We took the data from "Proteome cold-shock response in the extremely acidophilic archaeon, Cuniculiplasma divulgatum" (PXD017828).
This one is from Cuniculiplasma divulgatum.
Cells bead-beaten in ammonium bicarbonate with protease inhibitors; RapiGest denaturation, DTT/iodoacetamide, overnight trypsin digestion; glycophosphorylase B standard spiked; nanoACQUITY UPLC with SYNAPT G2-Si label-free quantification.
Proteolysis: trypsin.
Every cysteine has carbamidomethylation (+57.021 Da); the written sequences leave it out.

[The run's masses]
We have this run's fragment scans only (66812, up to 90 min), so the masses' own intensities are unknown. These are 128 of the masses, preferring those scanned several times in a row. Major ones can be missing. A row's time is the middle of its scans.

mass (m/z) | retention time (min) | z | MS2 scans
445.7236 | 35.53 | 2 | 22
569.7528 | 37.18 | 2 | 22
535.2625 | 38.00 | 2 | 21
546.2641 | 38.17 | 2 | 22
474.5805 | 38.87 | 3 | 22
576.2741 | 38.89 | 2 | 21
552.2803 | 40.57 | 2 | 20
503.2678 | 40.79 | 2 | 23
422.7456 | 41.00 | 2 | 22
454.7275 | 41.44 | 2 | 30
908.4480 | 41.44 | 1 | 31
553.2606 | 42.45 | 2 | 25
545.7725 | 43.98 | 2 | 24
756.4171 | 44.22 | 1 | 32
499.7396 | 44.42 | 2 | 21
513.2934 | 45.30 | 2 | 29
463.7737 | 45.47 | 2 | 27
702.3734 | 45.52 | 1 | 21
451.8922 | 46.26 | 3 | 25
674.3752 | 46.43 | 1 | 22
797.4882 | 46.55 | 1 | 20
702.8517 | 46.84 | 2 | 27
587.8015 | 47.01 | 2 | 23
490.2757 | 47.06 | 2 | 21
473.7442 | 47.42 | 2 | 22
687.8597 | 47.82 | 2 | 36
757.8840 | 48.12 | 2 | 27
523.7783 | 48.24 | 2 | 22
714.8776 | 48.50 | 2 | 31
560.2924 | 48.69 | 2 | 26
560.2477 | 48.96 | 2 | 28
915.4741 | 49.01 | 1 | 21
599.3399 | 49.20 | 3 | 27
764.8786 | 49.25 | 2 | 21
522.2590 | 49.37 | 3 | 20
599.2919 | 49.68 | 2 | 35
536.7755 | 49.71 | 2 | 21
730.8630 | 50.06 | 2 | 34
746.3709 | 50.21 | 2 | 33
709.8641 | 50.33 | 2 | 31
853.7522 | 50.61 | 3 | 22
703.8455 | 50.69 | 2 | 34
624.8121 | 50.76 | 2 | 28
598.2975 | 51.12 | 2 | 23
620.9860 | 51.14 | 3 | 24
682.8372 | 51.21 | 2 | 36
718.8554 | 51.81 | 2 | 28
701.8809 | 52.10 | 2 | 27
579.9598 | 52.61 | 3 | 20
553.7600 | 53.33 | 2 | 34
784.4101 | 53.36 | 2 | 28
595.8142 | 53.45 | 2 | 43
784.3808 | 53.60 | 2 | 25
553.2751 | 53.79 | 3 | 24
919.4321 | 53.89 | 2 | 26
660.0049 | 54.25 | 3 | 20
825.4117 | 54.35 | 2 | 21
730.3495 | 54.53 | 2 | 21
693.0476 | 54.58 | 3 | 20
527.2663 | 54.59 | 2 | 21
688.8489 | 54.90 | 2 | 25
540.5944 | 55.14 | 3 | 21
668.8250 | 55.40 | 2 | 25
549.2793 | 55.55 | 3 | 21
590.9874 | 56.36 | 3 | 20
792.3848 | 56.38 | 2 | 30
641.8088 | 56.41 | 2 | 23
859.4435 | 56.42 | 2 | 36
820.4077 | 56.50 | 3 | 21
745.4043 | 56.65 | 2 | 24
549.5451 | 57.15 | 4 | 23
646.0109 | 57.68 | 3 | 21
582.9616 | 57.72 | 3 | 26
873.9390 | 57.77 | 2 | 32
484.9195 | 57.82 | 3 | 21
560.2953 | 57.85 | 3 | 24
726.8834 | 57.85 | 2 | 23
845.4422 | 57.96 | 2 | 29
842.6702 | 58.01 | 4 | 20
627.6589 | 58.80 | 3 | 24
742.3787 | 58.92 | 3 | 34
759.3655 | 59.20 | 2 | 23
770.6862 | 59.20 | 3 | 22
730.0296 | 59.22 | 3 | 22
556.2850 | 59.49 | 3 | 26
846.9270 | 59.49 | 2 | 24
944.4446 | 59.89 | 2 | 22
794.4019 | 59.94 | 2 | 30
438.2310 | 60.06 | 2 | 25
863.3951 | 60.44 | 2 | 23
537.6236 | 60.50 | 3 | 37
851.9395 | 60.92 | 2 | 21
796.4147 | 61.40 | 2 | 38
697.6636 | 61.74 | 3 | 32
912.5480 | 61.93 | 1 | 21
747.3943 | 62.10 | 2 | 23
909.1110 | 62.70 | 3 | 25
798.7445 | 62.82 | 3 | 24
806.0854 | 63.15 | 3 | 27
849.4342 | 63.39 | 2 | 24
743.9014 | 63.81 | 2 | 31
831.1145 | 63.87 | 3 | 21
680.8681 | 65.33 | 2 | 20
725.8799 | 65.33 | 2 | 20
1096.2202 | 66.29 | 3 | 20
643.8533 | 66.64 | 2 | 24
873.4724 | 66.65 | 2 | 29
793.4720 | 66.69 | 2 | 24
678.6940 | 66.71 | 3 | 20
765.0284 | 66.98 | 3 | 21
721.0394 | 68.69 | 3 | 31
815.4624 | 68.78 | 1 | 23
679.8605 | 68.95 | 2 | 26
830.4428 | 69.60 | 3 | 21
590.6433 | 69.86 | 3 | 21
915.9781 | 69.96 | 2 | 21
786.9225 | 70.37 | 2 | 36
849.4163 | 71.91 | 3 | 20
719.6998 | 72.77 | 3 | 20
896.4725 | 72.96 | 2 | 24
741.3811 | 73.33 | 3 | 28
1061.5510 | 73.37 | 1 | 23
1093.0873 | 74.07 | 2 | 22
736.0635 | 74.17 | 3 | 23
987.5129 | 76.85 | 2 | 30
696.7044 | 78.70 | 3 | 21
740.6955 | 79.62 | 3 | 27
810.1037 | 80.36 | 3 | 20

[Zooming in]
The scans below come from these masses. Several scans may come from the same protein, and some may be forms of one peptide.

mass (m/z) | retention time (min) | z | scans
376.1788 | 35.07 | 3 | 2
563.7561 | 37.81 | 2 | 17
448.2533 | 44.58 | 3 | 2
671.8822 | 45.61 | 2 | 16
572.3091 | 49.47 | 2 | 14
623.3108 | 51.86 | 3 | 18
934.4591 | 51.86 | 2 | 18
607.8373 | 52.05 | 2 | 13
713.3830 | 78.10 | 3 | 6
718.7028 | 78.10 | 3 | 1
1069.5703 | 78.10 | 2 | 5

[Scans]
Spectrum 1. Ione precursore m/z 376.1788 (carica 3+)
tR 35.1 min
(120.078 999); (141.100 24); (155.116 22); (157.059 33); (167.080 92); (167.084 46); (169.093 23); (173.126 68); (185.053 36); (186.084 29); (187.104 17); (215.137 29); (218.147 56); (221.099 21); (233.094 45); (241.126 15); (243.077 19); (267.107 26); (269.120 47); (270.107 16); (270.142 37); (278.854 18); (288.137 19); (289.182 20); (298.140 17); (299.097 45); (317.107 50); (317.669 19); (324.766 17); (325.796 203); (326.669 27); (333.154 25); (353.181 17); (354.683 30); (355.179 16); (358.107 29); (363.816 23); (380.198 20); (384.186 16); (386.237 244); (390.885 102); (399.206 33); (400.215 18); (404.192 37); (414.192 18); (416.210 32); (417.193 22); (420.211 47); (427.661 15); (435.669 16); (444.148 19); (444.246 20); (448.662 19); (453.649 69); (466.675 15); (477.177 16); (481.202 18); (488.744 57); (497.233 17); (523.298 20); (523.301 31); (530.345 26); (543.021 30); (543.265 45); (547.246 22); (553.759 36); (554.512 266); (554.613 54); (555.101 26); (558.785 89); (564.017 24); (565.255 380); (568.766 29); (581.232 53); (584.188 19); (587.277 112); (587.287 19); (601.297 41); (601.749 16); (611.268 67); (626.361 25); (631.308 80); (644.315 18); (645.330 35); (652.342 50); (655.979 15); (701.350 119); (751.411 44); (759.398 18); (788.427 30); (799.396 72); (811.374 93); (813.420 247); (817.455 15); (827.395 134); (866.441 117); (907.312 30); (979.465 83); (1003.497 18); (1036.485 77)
What it could be: {"EMDVEHPAAK": "90%"}
Labelled peaks:
- 218.147: y2
- 233.094: a2
- 243.077: b2-H2O
- 289.182: y3
- 317.669: y6-H2O++
- 326.669: y6++
- 358.107: b3-H2O
- 386.237: y4
- 523.298: y5
- 652.342: y6
- 751.411: y7
- 866.441: y8
- 979.465: y9-H2O

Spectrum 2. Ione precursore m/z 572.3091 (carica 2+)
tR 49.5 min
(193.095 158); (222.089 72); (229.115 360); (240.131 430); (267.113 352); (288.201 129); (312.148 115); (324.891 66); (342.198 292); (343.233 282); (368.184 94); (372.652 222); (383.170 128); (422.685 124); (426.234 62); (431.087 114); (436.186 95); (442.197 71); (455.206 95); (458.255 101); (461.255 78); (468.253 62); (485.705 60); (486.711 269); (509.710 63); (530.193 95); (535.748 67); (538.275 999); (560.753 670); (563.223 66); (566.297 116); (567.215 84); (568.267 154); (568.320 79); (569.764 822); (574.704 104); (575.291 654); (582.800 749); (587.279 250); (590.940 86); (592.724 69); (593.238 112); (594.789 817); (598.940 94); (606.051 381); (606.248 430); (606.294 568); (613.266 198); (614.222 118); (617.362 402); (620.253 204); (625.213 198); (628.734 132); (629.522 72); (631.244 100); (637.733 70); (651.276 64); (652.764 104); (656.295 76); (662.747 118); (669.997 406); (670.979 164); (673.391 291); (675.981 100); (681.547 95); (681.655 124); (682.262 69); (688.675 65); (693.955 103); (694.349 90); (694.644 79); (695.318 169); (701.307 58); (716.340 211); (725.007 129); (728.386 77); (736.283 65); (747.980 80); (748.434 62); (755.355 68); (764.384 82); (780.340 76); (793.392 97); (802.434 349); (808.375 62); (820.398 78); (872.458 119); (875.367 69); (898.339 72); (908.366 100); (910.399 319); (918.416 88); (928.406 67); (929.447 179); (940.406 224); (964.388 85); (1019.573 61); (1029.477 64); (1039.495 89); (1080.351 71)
What it could be: {"DILEAASTPVK": "90%"}
Labelled peaks:
- 229.115: b2
- 342.198: b3
- 343.233: y3
- 458.255: y9++
- 673.391: y7
- 802.434: y8

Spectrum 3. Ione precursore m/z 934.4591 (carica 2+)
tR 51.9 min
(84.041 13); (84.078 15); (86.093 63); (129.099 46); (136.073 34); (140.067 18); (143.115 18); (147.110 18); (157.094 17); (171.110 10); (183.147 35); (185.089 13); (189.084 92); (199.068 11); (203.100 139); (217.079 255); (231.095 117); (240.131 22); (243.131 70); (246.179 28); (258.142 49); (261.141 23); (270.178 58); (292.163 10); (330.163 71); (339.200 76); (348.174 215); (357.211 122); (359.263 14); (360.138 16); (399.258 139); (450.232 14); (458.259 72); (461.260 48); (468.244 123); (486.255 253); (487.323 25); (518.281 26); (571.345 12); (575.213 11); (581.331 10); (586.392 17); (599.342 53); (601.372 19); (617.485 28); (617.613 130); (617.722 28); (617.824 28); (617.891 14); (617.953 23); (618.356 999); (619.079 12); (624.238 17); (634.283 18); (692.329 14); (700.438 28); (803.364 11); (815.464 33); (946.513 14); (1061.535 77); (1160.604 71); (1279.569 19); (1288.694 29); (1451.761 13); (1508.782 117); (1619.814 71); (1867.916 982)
What it could be: {"TEEGYKVDMDNVQIVK": "99%"}
Labelled peaks:
- 203.100: a2
- 231.095: b2
- 246.179: y2
- 359.263: y3
- 360.138: b3
- 487.323: y4
- 586.392: y5
- 700.438: y6
- 803.364: b14-NH3++
- 815.464: y7
- 946.513: y8
- 1061.535: y9
- 1160.604: y10
- 1288.694: y11
- 1451.761: y12
- 1508.782: y13
- 1619.814: y14-H2O
- 1867.916: precursor

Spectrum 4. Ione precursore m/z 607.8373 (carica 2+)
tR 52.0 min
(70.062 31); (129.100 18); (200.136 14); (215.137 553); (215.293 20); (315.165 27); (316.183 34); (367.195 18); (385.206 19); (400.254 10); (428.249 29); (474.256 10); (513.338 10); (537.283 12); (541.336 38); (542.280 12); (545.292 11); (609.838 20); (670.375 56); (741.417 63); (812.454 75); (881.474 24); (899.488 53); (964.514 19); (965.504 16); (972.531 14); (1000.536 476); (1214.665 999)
What it could be: {"AKDILEAASTPV": "99%"}
Labelled peaks:
- 200.136: b2
- 215.137: y2
- 315.165: b3
- 316.183: y3
- 385.206: y4-H2O
- 400.254: a4
- 428.249: b4
- 474.256: y5
- 513.338: a5
- 541.336: b5
- 545.292: y6
- 670.375: b6
- 741.417: b7
- 812.454: b8
- 881.474: b9-H2O
- 899.488: b9
- 972.531: a10
- 1000.536: b10
- 1214.665: precursor

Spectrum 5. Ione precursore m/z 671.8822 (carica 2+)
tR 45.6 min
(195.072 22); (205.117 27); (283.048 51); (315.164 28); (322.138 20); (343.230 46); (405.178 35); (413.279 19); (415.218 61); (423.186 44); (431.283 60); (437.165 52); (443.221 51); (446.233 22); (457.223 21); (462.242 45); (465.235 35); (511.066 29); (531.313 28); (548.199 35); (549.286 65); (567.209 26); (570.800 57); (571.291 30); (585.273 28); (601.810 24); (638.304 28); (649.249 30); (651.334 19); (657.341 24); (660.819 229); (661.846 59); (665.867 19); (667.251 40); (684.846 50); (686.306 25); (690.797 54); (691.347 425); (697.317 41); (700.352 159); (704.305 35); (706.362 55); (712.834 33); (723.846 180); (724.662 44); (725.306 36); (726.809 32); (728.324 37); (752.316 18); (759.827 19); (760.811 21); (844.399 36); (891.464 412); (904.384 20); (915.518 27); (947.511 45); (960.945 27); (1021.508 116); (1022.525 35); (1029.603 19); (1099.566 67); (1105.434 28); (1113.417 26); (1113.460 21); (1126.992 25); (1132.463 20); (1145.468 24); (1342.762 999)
What it could be: {"AKDILEAASTPVK": "90%"}
Labelled peaks:
- 315.164: b3
- 343.230: y3
- 531.313: y5
- 549.286: b11++
- 915.518: y9

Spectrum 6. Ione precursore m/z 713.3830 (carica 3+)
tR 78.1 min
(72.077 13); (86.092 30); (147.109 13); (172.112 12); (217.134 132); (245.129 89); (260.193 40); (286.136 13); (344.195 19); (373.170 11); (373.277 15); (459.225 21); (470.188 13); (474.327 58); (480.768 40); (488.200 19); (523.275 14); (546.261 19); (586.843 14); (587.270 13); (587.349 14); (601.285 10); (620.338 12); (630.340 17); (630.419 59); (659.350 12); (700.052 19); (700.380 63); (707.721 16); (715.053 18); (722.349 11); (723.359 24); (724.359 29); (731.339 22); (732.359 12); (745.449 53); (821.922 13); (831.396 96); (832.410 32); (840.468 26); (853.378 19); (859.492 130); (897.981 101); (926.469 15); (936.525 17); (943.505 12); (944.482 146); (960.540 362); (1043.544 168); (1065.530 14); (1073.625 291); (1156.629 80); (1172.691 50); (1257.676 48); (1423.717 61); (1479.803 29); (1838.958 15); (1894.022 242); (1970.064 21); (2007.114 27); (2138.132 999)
What it could be: {"MLVDSLGDIVITNDGVTILK and a sodium ion in place of a proton (+21.982 Da), position not fixed by the fragments": "90%"}
Labelled peaks:
- 217.134: a2
- 245.129: b2
- 260.193: y2
- 344.195: b3
- 373.170: internal-DSLG
- 373.277: y3
- 459.225: b4
- 474.327: y4
- 480.768: y9++
- 546.261: b5
- 586.843: y11++
- 587.349: y11++ isotope
- 630.419: y6
- 659.350: b6
- 707.721: precursor-NH3+++
- 745.449: y7
- 840.468: y16++
- 853.378: b8
- 859.492: y8
- 897.981: y17++
- 943.505: y9-NH3
- 960.540: y9
- 1065.530: b10
- 1073.625: y10
- 1172.691: y11
- 1479.803: y14
- 1894.022: y18
- 2007.114: y19
- 2138.132: precursor

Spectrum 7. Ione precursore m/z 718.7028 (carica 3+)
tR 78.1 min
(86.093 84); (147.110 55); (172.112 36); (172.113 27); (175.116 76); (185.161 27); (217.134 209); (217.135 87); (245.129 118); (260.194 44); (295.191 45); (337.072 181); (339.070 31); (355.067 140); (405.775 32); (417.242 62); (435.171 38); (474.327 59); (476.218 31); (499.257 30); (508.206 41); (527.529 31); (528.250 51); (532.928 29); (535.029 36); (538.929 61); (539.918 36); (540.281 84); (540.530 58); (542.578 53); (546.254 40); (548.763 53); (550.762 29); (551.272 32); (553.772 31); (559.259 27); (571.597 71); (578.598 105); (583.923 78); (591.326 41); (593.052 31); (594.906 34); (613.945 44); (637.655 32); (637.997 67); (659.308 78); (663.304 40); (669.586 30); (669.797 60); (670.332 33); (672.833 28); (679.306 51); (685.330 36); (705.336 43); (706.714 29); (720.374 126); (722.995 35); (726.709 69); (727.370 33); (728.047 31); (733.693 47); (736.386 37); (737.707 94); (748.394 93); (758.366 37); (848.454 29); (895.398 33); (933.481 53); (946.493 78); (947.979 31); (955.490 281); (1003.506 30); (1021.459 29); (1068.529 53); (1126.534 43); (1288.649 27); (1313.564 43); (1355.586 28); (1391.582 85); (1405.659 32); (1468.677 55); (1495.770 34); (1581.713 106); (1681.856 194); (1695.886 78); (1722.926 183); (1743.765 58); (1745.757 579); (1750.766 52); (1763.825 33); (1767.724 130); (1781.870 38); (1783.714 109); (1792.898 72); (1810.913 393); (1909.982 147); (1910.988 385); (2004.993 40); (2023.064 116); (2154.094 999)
Relative to scan 6, the neutral mass is about 15.96 Da heavier. Recurring here: that scan's b2, b5, y2 and y4. Shifted by that mass, divided by the ion's charge: that scan's y14 to 1495.770, y16++ to 848.454, y18 to 1909.982, y19 to 2023.064.
What it could be: {"MLVDSLGDIVITNDGVTILK and a calcium ion in place of two protons (+37.947 Da), position not fixed by the fragments": "90%"}
Labelled peaks:
- 147.110: y1
- 217.135: a2
- 245.129: b2
- 260.194: y2
- 474.327: y4
- 528.250: b5-H2O
- 546.254: b5
- 748.394: y14++
- 848.454: y16++
- 946.493: y18-H2O++
- 955.490: y18++
- 1003.506: y19-NH3++
- 1495.770: y14
- 1581.713: b15
- 1695.886: y16
- 1763.825: b17-H2O
- 1792.898: y17-H2O
- 1810.913: y17
- 1909.982: y18
- 2023.064: y19
- 2154.094: precursor

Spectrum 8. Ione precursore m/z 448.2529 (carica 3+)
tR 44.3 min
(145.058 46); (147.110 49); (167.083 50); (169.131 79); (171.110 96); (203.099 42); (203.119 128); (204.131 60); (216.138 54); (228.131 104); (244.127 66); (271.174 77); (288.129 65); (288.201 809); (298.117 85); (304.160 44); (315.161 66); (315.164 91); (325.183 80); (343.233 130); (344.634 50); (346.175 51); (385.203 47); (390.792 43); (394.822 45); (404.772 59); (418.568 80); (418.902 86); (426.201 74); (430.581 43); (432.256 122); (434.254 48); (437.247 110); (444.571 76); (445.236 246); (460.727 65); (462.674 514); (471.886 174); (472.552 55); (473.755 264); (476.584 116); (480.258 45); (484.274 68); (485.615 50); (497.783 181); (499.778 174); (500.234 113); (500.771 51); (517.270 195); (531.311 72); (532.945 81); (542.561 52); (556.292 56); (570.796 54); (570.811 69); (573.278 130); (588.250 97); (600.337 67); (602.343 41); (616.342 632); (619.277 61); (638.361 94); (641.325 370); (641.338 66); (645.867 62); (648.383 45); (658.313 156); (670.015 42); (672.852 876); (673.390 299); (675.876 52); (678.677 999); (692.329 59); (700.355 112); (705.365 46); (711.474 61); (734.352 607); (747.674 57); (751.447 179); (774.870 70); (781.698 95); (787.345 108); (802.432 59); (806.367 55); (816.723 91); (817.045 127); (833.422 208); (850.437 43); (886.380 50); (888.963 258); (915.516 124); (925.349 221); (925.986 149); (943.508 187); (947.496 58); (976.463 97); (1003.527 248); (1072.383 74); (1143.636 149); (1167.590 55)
Same neutral mass as scan 5, at another charge. The peaks in common include that scan's b3, y3, y5 and y9.
What it could be: {"AKDILEAASTPVK": "90%"}
Labelled peaks:
- 147.110: y1
- 271.174: b5++
- 315.164: b3
- 343.233: y3
- 500.771: b10++
- 531.311: y5
- 602.343: y6
- 673.390: y7
- 802.432: y8
- 915.516: y9
- 1143.636: y11

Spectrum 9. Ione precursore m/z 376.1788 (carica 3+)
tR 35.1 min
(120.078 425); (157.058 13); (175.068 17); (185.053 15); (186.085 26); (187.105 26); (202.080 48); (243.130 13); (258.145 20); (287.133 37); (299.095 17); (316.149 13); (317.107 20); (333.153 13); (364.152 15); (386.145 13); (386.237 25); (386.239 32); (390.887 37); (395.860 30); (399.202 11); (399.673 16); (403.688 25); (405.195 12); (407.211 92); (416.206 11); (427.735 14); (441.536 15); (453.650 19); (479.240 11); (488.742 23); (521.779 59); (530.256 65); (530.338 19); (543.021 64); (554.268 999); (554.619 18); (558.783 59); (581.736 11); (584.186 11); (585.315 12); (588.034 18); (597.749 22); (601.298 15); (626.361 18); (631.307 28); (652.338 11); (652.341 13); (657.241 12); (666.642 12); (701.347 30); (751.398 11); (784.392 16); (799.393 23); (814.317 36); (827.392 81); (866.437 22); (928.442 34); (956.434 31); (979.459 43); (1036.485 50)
The same precursor as scan 1 and at about the same time. The peaks in common include that scan's y4, y6, y7 and y8.
What it could be: {"EMDVEHPAAK": "90%"}
Labelled peaks:
- 386.239: y4
- 652.341: y6
- 751.398: y7
- 866.437: y8
- 979.459: y9-H2O

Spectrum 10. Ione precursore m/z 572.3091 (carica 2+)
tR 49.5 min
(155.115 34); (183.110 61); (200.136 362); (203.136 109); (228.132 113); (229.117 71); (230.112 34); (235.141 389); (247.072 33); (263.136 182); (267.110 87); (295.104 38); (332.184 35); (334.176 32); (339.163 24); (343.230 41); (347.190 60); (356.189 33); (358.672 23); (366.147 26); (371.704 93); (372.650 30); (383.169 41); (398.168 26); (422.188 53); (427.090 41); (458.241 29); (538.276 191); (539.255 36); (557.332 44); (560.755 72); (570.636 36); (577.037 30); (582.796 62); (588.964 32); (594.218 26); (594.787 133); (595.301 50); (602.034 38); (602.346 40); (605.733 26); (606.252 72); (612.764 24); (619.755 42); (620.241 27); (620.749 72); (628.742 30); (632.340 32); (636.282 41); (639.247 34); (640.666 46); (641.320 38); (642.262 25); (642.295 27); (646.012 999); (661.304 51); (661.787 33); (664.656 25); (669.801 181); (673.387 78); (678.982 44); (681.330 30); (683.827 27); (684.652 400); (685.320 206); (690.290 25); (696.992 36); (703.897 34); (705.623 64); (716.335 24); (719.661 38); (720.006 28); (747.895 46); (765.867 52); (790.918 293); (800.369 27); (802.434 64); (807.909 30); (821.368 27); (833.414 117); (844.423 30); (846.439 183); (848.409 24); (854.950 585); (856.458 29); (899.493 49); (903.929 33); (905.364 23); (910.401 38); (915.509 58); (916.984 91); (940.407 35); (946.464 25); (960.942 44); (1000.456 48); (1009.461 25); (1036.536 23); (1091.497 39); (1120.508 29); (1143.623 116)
The same precursor as scan 2 and at about the same time. Recurring here: scan 2's b2, y3, y7 and y8.
What it could be: {"DILEAASTPVK": "90%"}
Labelled peaks:
- 229.117: b2
- 343.230: y3
- 595.301: b6-H2O
- 602.346: y6
- 673.387: y7
- 802.434: y8
- 915.509: y9
- 1143.623: precursor

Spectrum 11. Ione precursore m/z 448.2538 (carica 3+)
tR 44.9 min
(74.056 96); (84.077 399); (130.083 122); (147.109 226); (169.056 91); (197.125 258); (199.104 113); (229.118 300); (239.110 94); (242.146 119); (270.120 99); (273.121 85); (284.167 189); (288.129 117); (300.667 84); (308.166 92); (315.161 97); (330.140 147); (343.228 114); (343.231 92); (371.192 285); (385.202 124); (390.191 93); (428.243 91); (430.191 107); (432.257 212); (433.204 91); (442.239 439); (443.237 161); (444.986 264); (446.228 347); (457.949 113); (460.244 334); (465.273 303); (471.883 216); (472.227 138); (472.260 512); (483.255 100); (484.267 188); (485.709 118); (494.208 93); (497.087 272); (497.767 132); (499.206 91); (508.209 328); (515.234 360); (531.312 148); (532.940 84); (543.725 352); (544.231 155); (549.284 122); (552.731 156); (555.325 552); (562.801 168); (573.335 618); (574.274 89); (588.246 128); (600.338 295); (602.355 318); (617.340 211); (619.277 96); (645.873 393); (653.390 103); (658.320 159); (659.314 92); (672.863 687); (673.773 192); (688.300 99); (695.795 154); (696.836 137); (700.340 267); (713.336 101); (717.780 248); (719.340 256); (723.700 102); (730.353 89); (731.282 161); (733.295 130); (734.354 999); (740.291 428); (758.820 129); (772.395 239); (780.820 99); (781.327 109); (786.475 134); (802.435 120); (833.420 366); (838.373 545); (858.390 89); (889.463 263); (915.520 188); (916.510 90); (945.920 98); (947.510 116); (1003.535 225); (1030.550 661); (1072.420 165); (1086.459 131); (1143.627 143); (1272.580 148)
Same precursor as scan 8. The peaks in common include that scan's b3, y3, y5, y6, y8, y9 and y11.
What it could be: {"AKDILEAASTPVK": "90%"}
Labelled peaks:
- 315.161: b3
- 343.231: y3
- 428.243: b4
- 531.312: y5
- 602.355: y6
- 802.435: y8
- 915.520: y9
- 1143.627: y11

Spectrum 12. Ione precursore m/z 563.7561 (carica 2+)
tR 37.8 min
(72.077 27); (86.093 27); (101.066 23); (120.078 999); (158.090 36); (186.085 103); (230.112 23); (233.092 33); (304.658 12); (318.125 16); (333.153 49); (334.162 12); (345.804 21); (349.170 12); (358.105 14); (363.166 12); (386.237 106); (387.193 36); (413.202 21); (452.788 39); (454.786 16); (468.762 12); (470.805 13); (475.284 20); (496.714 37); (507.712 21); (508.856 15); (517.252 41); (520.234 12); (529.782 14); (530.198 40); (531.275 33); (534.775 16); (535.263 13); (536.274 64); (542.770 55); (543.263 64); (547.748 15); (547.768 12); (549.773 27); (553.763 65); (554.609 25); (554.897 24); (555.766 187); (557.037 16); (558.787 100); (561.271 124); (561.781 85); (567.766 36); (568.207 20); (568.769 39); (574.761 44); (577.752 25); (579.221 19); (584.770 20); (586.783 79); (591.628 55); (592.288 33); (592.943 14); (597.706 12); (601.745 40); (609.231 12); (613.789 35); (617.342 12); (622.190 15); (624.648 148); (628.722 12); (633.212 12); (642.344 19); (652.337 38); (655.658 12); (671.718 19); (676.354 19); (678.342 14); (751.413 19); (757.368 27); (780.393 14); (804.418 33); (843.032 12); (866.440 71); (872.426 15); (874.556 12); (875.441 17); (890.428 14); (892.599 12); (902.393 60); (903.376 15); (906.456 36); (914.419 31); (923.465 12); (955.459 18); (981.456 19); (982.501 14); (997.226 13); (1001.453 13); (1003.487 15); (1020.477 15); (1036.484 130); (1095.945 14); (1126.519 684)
Same neutral mass as scan 1, at another charge, but 3 min later. The peaks in common include that scan's y4, y6, y7 and y8.
What it could be: {"EMDVEHPAAK": "90%"}
Labelled peaks:
- 233.092: a2
- 358.105: b3-H2O
- 386.237: y4
- 652.337: y6
- 751.413: y7
- 866.440: y8
- 1126.519: precursor

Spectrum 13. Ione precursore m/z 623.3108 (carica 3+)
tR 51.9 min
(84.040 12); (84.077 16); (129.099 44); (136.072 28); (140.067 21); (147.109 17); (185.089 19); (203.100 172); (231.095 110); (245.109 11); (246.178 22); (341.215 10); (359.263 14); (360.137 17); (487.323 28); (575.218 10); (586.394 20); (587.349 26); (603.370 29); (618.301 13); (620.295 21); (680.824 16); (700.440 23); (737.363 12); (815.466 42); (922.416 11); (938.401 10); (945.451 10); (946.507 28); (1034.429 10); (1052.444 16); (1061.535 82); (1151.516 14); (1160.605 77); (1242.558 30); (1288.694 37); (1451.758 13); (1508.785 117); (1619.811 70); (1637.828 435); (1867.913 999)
Same neutral mass as scan 3, at another charge and at about the same time. Shared peaks include scan 3's y6, y7, y8, y9, y10, y11, y12 and y13.
What it could be: {"TEEGYKVDMDNVQIVK": "99%"}
Labelled peaks:
- 203.100: a2
- 231.095: b2
- 246.178: y2
- 359.263: y3
- 360.137: b3
- 487.323: y4
- 586.394: y5
- 700.440: y6
- 815.466: y7
- 922.416: b8
- 946.507: y8
- 1061.535: y9
- 1160.605: y10
- 1288.694: y11
- 1451.758: y12
- 1508.785: y13
- 1619.811: y14-H2O
- 1637.828: y14
- 1867.913: precursor

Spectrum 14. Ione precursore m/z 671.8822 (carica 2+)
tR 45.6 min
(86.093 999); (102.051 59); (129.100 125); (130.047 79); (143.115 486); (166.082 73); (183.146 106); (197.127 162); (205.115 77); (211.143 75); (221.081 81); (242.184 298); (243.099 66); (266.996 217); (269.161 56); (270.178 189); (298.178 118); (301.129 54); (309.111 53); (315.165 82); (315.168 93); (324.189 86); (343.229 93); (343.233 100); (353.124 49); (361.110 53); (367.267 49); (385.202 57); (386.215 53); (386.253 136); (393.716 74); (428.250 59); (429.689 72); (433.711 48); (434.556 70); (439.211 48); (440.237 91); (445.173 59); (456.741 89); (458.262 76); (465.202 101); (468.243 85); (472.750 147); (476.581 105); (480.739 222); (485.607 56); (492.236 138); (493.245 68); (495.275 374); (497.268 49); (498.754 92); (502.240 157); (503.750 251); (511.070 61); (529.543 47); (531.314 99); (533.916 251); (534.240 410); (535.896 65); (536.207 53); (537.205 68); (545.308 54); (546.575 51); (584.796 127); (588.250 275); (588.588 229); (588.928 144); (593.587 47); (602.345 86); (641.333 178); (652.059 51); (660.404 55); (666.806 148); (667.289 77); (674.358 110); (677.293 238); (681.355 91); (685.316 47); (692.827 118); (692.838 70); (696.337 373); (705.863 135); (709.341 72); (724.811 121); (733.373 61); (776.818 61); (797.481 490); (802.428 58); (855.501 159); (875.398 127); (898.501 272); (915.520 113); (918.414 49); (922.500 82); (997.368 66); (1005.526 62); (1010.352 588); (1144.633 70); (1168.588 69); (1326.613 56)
The same precursor as scan 5 and at about the same time. The peaks in common include that scan's b3, y3, y5 and y9.
What it could be: {"AKDILEAASTPVK": "90%"}
Labelled peaks:
- 315.165: b3
- 343.233: y3
- 428.250: b4
- 458.262: y9++
- 531.314: y5
- 602.345: y6
- 802.428: y8
- 898.501: y9-NH3
- 915.520: y9

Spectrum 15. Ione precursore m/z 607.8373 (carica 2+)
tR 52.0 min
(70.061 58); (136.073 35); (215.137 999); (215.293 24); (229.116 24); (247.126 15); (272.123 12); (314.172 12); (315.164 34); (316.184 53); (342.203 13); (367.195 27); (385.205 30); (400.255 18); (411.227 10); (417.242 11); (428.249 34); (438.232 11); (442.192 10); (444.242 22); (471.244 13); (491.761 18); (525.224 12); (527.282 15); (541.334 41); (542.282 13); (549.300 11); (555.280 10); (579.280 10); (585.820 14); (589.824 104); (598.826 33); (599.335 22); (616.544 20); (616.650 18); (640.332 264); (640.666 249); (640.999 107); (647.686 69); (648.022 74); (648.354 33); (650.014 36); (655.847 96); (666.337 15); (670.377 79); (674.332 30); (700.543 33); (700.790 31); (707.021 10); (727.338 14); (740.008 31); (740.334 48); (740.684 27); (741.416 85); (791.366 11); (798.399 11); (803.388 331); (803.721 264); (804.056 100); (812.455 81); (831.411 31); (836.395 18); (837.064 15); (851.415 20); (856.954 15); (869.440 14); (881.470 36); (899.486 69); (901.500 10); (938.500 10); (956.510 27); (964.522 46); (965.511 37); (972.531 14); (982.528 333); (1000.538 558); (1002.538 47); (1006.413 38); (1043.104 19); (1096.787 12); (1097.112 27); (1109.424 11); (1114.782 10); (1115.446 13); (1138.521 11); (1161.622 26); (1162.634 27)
The same precursor as scan 4 and at about the same time. The peaks in common include that scan's b5, b6, b7, b8, b9, b10, y2 and y3.
What it could be: {"AKDILEAASTPV": "99%"}
Labelled peaks:
- 215.137: y2
- 229.116: internal-DI
- 272.123: internal-EAA
- 314.172: internal-LEA
- 315.164: b3
- 316.184: y3
- 342.203: internal-DIL
- 385.205: y4-H2O
- 400.255: a4
- 411.227: b4-NH3
- 428.249: b4
- 471.244: internal-DILE
- 491.761: b10-H2O++
- 527.282: y6-H2O
- 541.334: b5
- 549.300: b11++
- 598.826: precursor-H2O++
- 670.377: b6
- 674.332: y7
- 741.416: b7
- 812.455: b8
- 881.470: b9-H2O
- 899.486: b9
- 972.531: a10
- 982.528: b10-H2O
- 1000.538: b10

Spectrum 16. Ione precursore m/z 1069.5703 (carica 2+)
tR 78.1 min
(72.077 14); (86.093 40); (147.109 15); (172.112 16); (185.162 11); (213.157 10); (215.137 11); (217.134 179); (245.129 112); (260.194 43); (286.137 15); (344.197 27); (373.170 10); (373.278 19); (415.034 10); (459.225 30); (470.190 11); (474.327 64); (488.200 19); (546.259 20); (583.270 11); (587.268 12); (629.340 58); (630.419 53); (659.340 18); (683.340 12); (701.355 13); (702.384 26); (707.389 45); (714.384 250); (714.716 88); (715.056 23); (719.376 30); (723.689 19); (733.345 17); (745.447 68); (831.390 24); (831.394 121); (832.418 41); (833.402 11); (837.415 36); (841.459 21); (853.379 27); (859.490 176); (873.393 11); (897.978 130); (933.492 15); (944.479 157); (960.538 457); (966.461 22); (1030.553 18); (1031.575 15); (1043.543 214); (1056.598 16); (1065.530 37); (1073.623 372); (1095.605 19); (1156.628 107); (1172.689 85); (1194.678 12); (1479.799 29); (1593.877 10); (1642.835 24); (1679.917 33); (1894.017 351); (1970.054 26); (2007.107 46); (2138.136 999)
The same neutral mass as scan 6, at another charge and at about the same time. The peaks in common include scan 6's y8, y9, y10, y11, y14, y17++, y18 and y19.
What it could be: {"MLVDSLGDIVITNDGVTILK and a sodium ion in place of a proton (+21.982 Da), position not fixed by the fragments": "90%"}
Labelled peaks:
- 217.134: a2
- 245.129: b2
- 260.194: y2
- 344.197: b3
- 373.170: internal-DSLG
- 373.278: y3
- 459.225: b4
- 474.327: y4
- 546.259: b5
- 630.419: y6
- 659.340: b6
- 745.447: y7
- 853.379: b8
- 859.490: y8
- 897.978: y17++
- 960.538: y9
- 966.461: b9
- 1056.598: y10-NH3
- 1065.530: b10
- 1073.623: y10
- 1172.689: y11
- 1479.799: y14
- 1679.917: y16
- 1894.017: y18
- 2007.107: y19
- 2138.136: precursor

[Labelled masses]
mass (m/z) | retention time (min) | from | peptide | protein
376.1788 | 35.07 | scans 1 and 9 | EMDVEHPAAK | Thermosome subunit beta (A0A1N5T5J7)
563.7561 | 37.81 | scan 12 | EMDVEHPAAK | Thermosome subunit beta (A0A1N5T5J7)
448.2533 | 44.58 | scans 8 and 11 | AKDILEAASTPVK | Thermosome subunit beta (A0A1N5T5J7)
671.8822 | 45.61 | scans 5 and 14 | AKDILEAASTPVK | Thermosome subunit beta (A0A1N5T5J7)
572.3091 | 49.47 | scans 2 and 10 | DILEAASTPVK | Thermosome subunit beta (A0A1N5T5J7)
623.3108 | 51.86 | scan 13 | TEEGYKVDMDNVQIVK | Thermosome subunit beta (A0A1N5T5J7)
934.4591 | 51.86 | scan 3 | TEEGYKVDMDNVQIVK | Thermosome subunit beta (A0A1N5T5J7)
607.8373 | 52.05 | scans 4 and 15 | AKDILEAASTPV | Thermosome subunit beta (A0A1N5T5J7)
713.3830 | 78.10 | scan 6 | MLVDSLGDIVITNDGVTILK and a sodium ion in place of a proton (+21.982 Da), position not fixed by the fragments | Thermosome subunit beta (A0A1N5T5J7)
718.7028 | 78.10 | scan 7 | MLVDSLGDIVITNDGVTILK + a calcium ion in place of two protons (+37.947 Da) (site open) | Thermosome subunit beta (A0A1N5T5J7)
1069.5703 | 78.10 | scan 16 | MLVDSLGDIVITNDGVTILK, carrying a sodium ion in place of a proton (+21.982 Da) at an undetermined site | Thermosome subunit beta (A0A1N5T5J7)

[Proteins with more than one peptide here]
- Scans 1, 2, 3, 4, 5, 6, 7, 8, 9, 10, 11, 12, 13, 14, 15 and 16: 6 peptides of Thermosome subunit beta (CSP5_0468, A0A1N5T5J7). These scans cover residues 49-78, 133-145 and 187-202 of its 542 residues.